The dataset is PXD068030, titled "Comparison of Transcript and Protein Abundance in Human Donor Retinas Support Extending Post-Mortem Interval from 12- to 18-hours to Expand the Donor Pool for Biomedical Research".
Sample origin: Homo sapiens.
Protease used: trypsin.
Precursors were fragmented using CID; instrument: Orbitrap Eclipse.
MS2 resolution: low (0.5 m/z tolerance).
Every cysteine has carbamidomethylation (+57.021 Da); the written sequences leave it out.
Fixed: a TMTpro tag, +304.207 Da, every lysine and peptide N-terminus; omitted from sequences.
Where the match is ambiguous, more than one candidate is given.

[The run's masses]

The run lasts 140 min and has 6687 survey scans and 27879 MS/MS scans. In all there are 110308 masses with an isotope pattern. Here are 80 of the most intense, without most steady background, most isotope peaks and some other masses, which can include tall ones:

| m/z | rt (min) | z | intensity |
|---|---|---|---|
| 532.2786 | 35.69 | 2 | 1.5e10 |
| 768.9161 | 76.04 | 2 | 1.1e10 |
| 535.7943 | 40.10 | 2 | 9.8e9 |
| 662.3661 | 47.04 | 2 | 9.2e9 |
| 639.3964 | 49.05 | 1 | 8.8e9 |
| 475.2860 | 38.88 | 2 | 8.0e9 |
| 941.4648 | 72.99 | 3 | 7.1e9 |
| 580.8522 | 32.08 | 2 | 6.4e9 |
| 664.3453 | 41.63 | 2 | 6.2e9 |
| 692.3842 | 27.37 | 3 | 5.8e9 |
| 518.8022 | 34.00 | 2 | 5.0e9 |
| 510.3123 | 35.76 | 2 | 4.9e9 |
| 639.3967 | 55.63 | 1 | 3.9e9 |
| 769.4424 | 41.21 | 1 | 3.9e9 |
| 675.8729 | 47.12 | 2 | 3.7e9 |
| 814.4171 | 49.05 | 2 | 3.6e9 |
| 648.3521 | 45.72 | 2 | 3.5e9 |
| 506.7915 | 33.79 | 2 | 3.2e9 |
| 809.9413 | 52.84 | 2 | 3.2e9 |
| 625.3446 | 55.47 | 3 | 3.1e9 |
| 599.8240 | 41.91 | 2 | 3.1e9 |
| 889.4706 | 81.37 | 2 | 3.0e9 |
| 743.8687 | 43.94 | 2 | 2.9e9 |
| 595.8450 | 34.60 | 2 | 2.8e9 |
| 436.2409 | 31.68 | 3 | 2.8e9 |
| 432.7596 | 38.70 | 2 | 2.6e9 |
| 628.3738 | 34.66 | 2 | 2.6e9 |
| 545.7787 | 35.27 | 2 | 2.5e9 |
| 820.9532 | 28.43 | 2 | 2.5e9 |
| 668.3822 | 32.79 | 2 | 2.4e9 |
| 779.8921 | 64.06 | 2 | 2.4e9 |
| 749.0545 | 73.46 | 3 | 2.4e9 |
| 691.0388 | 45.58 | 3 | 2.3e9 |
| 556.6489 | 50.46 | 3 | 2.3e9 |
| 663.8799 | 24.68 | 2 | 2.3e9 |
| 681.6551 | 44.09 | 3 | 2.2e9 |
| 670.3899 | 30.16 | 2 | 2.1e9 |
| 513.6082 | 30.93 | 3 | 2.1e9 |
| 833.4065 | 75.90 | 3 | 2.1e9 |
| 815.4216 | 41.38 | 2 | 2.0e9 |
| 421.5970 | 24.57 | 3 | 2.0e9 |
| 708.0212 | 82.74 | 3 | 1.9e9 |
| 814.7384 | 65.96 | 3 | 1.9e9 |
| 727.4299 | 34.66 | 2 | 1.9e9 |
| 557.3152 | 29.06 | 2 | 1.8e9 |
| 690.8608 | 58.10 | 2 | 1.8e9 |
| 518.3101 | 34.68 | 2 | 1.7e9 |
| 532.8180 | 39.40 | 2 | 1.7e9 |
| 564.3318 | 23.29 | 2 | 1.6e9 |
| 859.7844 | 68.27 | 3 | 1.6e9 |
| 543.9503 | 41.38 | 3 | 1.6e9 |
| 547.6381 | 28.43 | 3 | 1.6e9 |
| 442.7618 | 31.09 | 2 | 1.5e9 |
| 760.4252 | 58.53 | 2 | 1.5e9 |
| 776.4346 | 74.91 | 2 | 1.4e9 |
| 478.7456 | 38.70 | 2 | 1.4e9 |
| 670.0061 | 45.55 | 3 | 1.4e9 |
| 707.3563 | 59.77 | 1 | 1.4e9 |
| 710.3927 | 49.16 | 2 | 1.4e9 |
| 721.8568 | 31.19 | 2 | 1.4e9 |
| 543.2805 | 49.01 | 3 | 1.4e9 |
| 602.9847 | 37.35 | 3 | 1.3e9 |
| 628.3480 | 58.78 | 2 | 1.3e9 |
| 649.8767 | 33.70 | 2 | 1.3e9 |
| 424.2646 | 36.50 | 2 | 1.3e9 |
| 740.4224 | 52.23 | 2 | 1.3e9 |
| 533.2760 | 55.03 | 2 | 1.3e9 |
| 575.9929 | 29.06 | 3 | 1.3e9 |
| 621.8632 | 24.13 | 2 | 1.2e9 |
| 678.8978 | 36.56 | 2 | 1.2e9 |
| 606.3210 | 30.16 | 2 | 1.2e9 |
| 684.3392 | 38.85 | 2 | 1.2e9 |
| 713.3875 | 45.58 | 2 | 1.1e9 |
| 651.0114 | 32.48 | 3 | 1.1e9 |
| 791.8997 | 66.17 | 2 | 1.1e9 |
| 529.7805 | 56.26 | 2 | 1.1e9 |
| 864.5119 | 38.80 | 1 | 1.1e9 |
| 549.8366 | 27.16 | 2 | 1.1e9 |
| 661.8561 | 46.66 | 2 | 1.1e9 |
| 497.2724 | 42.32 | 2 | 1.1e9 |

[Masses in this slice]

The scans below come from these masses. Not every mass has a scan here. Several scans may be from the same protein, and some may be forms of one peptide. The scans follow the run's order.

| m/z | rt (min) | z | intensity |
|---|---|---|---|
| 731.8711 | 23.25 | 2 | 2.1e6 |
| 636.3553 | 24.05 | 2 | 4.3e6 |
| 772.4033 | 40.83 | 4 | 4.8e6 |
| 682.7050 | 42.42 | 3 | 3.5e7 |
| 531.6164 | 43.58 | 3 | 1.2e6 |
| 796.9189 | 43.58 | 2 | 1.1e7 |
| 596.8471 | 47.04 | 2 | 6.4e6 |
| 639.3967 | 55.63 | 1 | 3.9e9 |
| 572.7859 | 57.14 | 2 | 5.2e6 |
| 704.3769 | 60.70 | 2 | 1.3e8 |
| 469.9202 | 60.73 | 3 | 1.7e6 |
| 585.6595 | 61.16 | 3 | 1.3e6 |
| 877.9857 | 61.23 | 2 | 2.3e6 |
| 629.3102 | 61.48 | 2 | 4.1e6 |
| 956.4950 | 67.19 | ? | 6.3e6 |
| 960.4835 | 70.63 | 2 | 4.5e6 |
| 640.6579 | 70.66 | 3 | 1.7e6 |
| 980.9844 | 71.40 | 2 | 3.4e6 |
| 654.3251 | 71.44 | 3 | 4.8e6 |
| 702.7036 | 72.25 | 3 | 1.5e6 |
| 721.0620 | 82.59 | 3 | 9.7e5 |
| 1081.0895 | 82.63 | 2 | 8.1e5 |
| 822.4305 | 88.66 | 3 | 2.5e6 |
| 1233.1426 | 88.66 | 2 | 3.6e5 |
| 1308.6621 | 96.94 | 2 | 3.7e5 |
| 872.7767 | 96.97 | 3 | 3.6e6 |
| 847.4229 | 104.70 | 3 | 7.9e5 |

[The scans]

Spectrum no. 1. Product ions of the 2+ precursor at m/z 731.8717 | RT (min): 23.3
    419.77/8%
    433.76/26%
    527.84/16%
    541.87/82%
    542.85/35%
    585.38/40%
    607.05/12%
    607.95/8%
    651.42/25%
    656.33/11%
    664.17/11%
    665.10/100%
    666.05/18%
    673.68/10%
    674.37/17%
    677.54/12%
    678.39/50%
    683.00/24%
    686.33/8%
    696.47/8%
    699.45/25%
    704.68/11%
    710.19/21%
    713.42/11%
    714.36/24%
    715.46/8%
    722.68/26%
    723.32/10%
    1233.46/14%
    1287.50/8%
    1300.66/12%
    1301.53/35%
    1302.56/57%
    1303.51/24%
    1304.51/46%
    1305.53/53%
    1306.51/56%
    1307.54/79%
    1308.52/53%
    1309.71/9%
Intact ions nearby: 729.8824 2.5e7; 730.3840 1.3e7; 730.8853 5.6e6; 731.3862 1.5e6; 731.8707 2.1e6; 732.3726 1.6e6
Annotation: none
Suggested sequence: no peptide assigned

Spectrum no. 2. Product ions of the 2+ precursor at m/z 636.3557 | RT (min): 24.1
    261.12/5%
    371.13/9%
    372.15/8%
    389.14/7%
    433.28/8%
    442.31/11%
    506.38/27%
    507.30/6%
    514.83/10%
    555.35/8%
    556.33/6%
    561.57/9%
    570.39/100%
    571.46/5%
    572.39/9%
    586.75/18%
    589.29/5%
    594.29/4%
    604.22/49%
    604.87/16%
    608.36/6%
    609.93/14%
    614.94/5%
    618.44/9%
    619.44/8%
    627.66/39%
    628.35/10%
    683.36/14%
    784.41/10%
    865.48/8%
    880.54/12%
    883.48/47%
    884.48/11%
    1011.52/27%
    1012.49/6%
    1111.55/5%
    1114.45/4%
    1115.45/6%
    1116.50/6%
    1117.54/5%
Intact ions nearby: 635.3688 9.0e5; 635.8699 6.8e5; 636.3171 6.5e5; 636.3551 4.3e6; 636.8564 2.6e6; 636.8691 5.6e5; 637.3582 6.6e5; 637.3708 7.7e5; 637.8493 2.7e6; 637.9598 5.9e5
Annotation: 261.12 (y2), 389.14 (y3), 589.29 (y5), 442.31 (b1), 555.35 (b2), 683.36 (b3), 784.41 (b4), 883.48 (b5), 1011.52 (b6), 506.38 (b6^2+), 570.39 (b7^2+), 371.13 (y3-H2O), 865.48 (b5-H2O), 1111.55 (a7), 627.66 (p-H2O^2+), 884.48 (b5 13C), 1012.49 (b6 13C)
Suggested sequence: HLQTVQQN, 0.99

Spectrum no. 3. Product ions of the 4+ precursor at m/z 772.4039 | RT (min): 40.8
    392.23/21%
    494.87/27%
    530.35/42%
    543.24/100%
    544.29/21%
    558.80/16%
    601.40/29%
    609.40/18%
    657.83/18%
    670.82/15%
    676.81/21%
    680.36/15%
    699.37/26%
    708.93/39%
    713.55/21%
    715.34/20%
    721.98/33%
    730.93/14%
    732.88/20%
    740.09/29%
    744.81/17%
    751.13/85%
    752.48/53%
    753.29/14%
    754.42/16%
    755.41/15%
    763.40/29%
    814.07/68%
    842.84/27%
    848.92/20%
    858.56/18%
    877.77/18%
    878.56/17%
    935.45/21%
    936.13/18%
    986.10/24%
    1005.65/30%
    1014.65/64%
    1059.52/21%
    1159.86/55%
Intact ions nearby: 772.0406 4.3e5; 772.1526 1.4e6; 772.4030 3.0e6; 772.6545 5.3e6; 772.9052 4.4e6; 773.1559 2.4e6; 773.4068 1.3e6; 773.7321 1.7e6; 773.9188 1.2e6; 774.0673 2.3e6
Annotation: 543.24 (y5), 601.40 (y8^2+), 708.93 (y10^2+), 814.07 (y12^2+), 935.45 (y14^2+), 986.10 (y15^2+), 1014.65 (y16^2+), 676.81 (y16^3+), 392.23 (b1), 715.34 (b4), 1059.52 (b8), 530.35 (b8^2+), 730.93 (b12^2+), 1159.86 (b17^2+), 721.98 (b12-H2O^2+), 544.29 (y5 13C)
Suggested sequence: SPPETDGAGTDQPLSQKPEPSPSR, 0.90

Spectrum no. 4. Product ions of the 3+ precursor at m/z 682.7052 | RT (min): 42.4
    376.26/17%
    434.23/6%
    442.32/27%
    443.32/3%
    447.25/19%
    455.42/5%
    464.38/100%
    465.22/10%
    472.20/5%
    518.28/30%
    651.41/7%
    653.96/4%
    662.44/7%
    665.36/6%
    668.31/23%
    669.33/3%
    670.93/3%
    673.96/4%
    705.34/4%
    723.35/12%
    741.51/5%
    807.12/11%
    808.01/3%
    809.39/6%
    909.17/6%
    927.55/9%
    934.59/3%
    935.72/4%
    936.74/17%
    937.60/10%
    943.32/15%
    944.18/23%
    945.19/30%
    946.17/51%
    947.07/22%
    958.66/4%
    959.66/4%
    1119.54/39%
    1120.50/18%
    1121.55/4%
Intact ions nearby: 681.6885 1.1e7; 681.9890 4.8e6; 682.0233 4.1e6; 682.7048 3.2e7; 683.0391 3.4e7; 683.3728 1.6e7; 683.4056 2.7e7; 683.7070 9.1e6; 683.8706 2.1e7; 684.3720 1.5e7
Annotation: 472.20 (y4), 927.55 (y8), 464.38 (y8^2+), 662.44 (y12^2+), 442.32 (y12^3+), 741.51 (y14^2+), 807.12 (y15^2+), 434.23 (b1), 723.35 (b4), 1119.54 (b8), 936.74 (b15^2+), 809.39 (y7-NH3), 705.34 (b4-H2O), 1120.50 (b8 13C)
Suggested sequence: EMGTPLADTPTRPVTR, 0.90

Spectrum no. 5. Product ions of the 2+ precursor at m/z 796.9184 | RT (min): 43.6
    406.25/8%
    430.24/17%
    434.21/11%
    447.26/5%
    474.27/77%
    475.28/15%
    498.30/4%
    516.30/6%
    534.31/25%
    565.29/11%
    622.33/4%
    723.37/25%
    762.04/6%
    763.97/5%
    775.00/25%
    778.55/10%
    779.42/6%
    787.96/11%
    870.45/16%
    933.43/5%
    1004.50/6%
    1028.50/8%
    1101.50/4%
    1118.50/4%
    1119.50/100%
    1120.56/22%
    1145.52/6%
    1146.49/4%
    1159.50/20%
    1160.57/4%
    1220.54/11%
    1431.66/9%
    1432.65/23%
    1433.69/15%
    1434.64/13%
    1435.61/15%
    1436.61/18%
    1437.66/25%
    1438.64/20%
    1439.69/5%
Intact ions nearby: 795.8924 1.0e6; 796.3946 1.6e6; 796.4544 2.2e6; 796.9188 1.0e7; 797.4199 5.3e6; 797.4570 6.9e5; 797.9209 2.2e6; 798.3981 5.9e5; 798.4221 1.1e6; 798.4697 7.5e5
Compared with scan 4, this peptide measures about 453.27 Da lighter. The peaks in common include scan 4's b1, b4 and b8. Shifted by that mass: that scan's y8 to 474.27 (y4 here).
Annotation: 474.27 (y4), 870.45 (y8), 1028.50 (y10), 1159.50 (y11), 434.21 (b1), 565.29 (b2), 622.33 (b3), 723.37 (b4), 933.43 (b6), 1004.50 (b7), 1119.50 (b8), 1220.54 (b9), 1101.50 (b8-H2O), 406.25 (a1), 787.96 (p-H2O^2+), 475.28 (y4 13C), 1120.56 (b8 13C), 1160.57 (y11 13C)
Suggested sequence: EMGTPLADTPTR, 0.99

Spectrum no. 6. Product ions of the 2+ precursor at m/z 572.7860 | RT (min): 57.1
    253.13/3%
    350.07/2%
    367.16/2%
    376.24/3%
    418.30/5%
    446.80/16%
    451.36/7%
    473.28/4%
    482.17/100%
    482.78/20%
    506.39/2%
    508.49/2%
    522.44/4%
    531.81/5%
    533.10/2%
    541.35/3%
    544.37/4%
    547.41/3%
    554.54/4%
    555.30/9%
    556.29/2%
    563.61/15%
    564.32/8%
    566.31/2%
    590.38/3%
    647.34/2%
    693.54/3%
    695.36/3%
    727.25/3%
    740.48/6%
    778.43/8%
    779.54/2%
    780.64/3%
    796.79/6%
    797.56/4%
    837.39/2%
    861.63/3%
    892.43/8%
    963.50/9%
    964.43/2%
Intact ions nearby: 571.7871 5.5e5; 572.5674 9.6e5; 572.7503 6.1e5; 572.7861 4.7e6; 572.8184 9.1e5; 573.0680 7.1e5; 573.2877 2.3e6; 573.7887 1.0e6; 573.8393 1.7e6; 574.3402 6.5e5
Annotation: 253.13 (y2), 367.16 (y3), 555.30 (y5), 727.25 (y7), 418.30 (b1), 590.38 (b3), 647.34 (b4), 778.43 (b5), 892.43 (b6), 963.50 (b7), 350.07 (y3-NH3), 563.61 (p-H2O^2+), 556.29 (y5 13C), 779.54 (b5 13C), 964.43 (b7 13C)
Suggested sequence: IGDGMNAY, 0.99

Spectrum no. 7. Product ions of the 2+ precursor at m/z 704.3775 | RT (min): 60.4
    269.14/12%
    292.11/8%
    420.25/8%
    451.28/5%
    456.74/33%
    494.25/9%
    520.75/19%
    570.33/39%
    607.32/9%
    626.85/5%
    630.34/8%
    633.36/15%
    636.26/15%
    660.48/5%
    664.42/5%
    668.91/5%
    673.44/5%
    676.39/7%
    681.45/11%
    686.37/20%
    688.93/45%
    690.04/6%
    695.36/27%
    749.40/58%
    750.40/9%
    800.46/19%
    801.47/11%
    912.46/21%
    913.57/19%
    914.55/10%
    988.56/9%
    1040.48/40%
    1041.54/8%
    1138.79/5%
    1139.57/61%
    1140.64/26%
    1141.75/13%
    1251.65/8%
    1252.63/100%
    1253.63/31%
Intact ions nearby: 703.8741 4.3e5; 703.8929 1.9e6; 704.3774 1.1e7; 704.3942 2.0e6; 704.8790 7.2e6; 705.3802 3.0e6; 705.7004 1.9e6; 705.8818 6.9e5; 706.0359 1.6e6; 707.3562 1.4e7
Annotation: 269.14 (y2), 451.28 (y7^2+), 988.56 (y8), 420.25 (b1), 636.26 (b3), 749.40 (b4), 912.46 (b5), 1040.48 (b6), 1139.57 (b7), 1252.63 (b8), 695.36 (p-H2O^2+), 750.40 (b4 13C), 1041.54 (b6 13C), 1140.64 (b7 13C), 1253.63 (b8 13C)
Suggested sequence: DSELYQVLH, 0.99

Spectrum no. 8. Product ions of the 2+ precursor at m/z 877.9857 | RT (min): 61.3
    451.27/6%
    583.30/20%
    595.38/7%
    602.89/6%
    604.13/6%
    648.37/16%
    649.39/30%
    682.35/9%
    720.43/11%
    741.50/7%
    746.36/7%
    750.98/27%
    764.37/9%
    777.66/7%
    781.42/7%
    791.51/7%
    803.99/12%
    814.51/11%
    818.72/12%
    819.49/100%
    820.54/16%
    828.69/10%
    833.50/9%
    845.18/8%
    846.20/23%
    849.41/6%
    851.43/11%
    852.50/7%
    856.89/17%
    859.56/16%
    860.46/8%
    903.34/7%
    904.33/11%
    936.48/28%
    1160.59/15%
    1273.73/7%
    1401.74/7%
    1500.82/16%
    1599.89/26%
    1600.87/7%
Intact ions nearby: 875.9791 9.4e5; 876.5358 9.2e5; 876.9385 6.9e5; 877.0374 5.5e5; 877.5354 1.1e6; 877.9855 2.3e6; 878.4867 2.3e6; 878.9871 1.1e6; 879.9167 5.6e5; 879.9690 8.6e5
Annotation: 595.38 (y5), 936.48 (y8), 720.43 (b4), 819.49 (b5), 1160.59 (b8), 1273.73 (b9), 1401.74 (b10), 1500.82 (b11), 1599.89 (b12), 791.51 (a5), 820.54 (b5 13C), 1600.87 (b12 13C)
Suggested sequence: QSSLVPEDIQVVH, 0.99

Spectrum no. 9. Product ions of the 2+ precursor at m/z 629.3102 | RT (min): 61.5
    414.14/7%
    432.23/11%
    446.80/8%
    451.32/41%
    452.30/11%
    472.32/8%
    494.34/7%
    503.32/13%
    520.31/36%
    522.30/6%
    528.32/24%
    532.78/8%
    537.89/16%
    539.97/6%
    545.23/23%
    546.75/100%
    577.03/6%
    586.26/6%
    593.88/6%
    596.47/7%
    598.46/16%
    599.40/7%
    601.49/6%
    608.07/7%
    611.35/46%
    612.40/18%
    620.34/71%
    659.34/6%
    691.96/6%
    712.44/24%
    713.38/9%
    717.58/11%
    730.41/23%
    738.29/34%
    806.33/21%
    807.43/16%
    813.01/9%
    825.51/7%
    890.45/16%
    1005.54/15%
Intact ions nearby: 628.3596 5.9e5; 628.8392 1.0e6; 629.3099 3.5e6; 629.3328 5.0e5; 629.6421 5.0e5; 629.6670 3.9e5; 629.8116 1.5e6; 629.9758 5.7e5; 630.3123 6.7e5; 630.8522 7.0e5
Annotation: 528.32 (y4), 738.29 (y6), 520.31 (b2), 730.41 (b4), 890.45 (b5), 1005.54 (b6), 503.32 (b2-NH3), 712.44 (b4-H2O), 620.34 (p-H2O^2+)
Suggested sequence: NTPLCDSF, 0.98

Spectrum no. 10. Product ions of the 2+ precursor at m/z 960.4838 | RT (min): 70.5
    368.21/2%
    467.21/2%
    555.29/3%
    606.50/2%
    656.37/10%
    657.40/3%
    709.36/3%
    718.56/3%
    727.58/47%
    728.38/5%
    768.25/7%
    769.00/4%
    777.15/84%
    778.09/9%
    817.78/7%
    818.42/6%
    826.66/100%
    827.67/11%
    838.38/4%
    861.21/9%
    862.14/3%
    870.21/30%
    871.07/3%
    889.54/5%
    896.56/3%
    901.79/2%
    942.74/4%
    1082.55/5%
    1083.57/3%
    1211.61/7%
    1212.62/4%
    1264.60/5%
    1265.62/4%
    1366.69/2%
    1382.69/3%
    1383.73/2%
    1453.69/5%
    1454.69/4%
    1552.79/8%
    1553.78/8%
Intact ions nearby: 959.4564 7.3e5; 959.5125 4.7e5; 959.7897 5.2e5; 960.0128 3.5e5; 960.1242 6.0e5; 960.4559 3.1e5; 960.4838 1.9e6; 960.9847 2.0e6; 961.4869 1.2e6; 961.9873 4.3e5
Annotation: 368.21 (y3), 467.21 (y4), 709.36 (y7), 838.38 (y8), 1264.60 (y12), 555.29 (b2), 656.37 (b3), 1082.55 (b7), 1211.61 (b8), 1382.69 (b10), 1453.69 (b11), 1552.79 (b12), 657.40 (b3 13C), 1083.57 (b7 13C), 1212.62 (b8 13C), 1265.62 (y12 13C), 1383.73 (b10 13C), 1454.69 (b11 13C), 1553.78 (b12 13C)
Suggested sequence: SYTPSELEGNAVVSY, 0.90

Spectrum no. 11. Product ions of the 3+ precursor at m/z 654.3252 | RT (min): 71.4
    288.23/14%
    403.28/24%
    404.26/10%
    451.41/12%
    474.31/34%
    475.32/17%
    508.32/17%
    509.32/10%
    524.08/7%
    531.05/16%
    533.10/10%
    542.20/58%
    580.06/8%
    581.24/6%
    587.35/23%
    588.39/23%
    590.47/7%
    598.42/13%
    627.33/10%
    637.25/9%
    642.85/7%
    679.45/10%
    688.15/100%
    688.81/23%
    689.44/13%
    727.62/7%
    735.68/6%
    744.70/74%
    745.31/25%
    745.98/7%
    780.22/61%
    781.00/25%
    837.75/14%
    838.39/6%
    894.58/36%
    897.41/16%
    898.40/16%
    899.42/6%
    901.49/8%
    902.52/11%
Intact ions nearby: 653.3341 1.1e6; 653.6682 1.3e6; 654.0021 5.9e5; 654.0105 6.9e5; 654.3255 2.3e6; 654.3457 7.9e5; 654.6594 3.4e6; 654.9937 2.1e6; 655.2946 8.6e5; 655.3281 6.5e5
Annotation: 288.23 (y2), 403.28 (y3), 474.31 (y4), 587.35 (y5), 901.49 (y8), 451.41 (y8^2+), 533.10 (y9^2+), 590.47 (y10^2+), 897.41 (b6), 531.05 (b7^2+), 588.39 (b8^2+), 688.15 (b10^2+), 744.70 (b11^2+), 780.22 (b12^2+), 837.75 (b13^2+)
Suggested sequence: AGFDSDYDQALADIR, 0.99

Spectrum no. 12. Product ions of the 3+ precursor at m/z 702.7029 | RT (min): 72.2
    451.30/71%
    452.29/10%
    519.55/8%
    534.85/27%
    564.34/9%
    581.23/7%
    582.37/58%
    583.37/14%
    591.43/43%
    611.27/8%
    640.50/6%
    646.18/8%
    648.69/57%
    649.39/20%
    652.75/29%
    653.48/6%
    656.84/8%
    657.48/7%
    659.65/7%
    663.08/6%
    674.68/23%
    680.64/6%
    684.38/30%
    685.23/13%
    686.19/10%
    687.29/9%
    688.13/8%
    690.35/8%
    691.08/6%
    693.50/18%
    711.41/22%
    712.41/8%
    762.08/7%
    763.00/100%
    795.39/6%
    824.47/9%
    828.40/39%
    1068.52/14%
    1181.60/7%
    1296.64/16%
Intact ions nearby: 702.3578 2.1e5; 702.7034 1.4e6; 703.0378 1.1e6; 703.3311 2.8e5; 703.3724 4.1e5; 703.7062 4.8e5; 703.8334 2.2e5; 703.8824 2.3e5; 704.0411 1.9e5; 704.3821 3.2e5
Annotation: 451.30 (y1), 582.37 (y2), 711.41 (y3), 824.47 (b4), 1068.52 (b6), 534.85 (b6^2+), 1181.60 (b7), 591.43 (b7^2+), 1296.64 (b8), 648.69 (b8^2+), 763.00 (b10^2+), 828.40 (b11^2+), 564.34 (y2-H2O), 693.50 (y3-H2O), 452.29 (y1 13C), 583.37 (y2 13C), 712.41 (y3 13C)
Suggested sequence: ELNYDELDVEMK, 0.99

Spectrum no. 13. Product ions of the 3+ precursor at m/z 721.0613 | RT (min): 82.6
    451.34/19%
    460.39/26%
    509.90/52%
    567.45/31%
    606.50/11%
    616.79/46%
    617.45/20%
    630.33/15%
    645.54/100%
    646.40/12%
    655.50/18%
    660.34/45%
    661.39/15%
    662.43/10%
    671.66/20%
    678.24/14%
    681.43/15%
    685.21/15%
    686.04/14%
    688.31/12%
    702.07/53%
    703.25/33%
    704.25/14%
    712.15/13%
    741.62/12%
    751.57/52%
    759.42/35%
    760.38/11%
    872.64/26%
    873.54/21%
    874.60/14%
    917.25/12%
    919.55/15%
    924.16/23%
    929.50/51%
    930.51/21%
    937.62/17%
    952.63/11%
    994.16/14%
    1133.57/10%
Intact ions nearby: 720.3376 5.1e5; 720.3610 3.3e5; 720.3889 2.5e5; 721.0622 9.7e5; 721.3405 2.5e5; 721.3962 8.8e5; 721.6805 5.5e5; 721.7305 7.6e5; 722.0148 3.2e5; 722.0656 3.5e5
Annotation: 660.34 (y5), 759.42 (y6), 929.50 (y8), 919.55 (b6), 509.90 (b7^2+), 1133.57 (b8), 567.45 (b8^2+), 616.79 (b9^2+), 645.54 (b10^2+), 702.07 (b11^2+), 751.57 (b12^2+), 937.62 (b15^2+), 994.16 (b16^2+), 872.64 (y16^2+ or y7), 661.39 (y5 13C), 760.38 (y6 13C), 930.51 (y8 13C)
Suggested sequence: LSVDEAVDVGLVNEELR, 0.90

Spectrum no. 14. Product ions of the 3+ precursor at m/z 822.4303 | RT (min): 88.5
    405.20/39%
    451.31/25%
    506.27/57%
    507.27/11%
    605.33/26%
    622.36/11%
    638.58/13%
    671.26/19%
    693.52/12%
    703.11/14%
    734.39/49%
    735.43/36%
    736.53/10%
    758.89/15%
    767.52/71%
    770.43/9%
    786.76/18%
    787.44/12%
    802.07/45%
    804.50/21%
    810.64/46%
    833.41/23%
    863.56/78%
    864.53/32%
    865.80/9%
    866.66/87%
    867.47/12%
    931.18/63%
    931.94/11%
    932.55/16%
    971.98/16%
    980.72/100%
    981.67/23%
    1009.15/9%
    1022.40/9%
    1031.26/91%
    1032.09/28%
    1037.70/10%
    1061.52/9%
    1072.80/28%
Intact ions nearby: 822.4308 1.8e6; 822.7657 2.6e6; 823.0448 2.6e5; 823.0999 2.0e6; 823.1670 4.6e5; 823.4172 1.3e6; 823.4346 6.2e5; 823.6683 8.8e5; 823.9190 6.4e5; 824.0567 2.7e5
Annotation: 405.20 (y3), 506.27 (y4), 605.33 (y5), 734.39 (y6), 833.41 (y7), 932.55 (y8), 1061.52 (y9), 802.07 (y14^2+), 622.36 (b3), 863.56 (b5), 638.58 (b9^2+), 703.11 (b10^2+), 767.52 (b11^2+), 866.66 (b13^2+), 931.18 (b14^2+), 980.72 (b15^2+), 1031.26 (b16^2+), 1072.80 (b17-H2O^2+), 507.27 (y4 13C), 864.53 (b5 13C)
Suggested sequence: GLFIQPEDAEEVVEVTTER, 0.99

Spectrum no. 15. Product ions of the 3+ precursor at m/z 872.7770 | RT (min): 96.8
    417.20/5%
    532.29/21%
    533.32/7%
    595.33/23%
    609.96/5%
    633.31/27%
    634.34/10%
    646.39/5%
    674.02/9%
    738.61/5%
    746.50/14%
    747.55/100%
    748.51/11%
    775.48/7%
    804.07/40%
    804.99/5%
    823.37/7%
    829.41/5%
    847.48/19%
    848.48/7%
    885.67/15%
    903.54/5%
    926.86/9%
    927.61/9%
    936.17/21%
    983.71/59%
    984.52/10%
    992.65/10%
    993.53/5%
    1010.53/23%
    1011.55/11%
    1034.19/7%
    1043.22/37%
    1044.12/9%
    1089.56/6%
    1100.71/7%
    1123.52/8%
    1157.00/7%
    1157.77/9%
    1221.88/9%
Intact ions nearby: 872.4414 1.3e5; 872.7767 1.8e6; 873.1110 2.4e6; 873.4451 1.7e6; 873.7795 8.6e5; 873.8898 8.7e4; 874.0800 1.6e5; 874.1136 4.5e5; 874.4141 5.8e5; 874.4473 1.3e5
Annotation: 417.20 (y3), 532.29 (y4), 633.31 (y5), 746.50 (y6), 847.48 (y7), 1010.53 (y8), 1123.52 (y9), 646.39 (b3), 775.48 (b4), 903.54 (b5), 1089.56 (b7), 674.02 (b9^2+), 747.55 (b10^2+), 804.07 (b11^2+), 885.67 (b12^2+), 936.17 (b13^2+), 992.65 (b14^2+), 1043.22 (b15^2+), 1100.71 (b16^2+), 1157.00 (b17^2+), 1221.88 (b18^2+), 738.61 (b10-H2O^2+), 983.71 (b14-H2O^2+), 1034.19 (b15-H2O^2+), 533.32 (y4 13C), 634.34 (y5 13C), 1011.55 (y8 13C)
Suggested sequence: NQVEQGEEQFLYTLTDLER, 0.99

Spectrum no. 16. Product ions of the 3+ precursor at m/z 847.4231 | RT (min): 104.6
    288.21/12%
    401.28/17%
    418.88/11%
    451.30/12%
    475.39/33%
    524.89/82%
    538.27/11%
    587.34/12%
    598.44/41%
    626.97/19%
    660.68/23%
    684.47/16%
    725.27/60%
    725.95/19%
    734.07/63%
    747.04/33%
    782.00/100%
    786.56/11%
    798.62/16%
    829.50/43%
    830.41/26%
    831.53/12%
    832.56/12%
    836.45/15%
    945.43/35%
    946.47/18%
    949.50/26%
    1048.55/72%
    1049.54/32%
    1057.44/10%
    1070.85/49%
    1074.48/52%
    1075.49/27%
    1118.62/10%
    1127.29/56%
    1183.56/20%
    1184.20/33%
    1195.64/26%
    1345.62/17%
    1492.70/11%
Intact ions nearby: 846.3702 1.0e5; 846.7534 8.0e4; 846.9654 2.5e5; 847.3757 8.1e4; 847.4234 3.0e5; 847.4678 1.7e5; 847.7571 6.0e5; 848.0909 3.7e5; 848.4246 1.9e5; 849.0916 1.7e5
Annotation: 288.21 (y2), 401.28 (y3), 587.34 (y5), 945.43 (y8), 1074.48 (y9), 1345.62 (y12), 1492.70 (y13), 747.04 (y13^2+), 836.45 (b4), 418.88 (b4^2+), 949.50 (b5), 475.39 (b5^2+), 1048.55 (b6), 524.89 (b6^2+), 1195.64 (b7), 598.44 (b7^2+), 626.97 (b8^2+), 684.47 (b9^2+), 734.07 (b10^2+), 798.62 (b11^2+), 1070.85 (b16^2+), 1127.29 (b17^2+), 1183.56 (b18^2+), 1057.44 (y9-NH3), 946.47 (y8 13C), 1049.54 (b6 13C), 1075.49 (y9 13C)
Suggested sequence: CLEELVFGDVENDEDALLR, 0.99

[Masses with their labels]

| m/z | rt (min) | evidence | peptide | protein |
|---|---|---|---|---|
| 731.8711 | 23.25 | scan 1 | unknown | - |
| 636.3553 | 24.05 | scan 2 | HLQTVQQN | KYAT3 |
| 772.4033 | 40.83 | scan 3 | SPPETDGAGTDQPLSQKPEPSPSR | NECTIN1 |
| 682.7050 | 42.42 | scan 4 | EMGTPLADTPTRPVTR | DPYSL5 |
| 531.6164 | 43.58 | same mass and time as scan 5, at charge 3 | EMGTPLADTPTR | DPYSL5 |
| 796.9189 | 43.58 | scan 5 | EMGTPLADTPTR | DPYSL5 |
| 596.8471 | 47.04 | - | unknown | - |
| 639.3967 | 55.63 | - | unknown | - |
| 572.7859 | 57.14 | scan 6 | IGDGMNAY | SNX1 |
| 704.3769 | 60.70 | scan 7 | DSELYQVLH | DPYSL5 |
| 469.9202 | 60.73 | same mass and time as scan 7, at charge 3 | DSELYQVLH | DPYSL5 |
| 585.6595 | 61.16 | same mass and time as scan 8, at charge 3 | QSSLVPEDIQVVH | NECTIN1 |
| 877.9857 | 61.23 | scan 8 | QSSLVPEDIQVVH | NECTIN1 |
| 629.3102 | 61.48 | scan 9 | NTPLCDSF | ACSL3 |
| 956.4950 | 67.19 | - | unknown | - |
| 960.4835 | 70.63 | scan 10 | SYTPSELEGNAVVSY | BBS9 |
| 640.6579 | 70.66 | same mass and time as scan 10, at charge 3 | SYTPSELEGNAVVSY | BBS9 |
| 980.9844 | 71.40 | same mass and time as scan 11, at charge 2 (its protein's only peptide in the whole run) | AGFDSDYDQALADIR | MSH6 (rests on one peptide) |
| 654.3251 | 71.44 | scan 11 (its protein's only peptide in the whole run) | AGFDSDYDQALADIR | MSH6 (rests on one peptide) |
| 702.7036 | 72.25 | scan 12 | ELNYDELDVEMK | BBS9 |
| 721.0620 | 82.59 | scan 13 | LSVDEAVDVGLVNEELR | EPPK1 |
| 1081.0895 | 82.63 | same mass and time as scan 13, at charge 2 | LSVDEAVDVGLVNEELR | EPPK1 |
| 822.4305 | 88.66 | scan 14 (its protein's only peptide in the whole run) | GLFIQPEDAEEVVEVTTER | MYT1 (rests on one peptide) |
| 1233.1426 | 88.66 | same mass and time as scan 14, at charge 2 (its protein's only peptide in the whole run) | GLFIQPEDAEEVVEVTTER | MYT1 (rests on one peptide) |
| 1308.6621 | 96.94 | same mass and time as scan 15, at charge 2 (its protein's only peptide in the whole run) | NQVEQGEEQFLYTLTDLER | GMEB1 (rests on one peptide) |
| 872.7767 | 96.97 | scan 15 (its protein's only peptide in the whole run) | NQVEQGEEQFLYTLTDLER | GMEB1 (rests on one peptide) |
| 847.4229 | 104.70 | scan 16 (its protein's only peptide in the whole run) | CLEELVFGDVENDEDALLR | UTP18 (rests on one peptide) |

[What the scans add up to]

- Scans 3 and 8: 2 peptides of Isoform Alpha of Nectin-1 (NECTIN1, Q15223-2). These scans cover residues 376-412 of its 458 residues.
- Scans 4, 5 and 7: 3 peptides of Dihydropyrimidinase-related protein 5 (DPYSL5, Q9BPU6). These scans cover residues 171-179 and 506-521 of its 564 residues.
- Scans 10 and 12: 2 peptides of Protein PTHB1 (BBS9, Q3SYG4). These scans cover residues 375-386 and 494-508 of its 887 residues.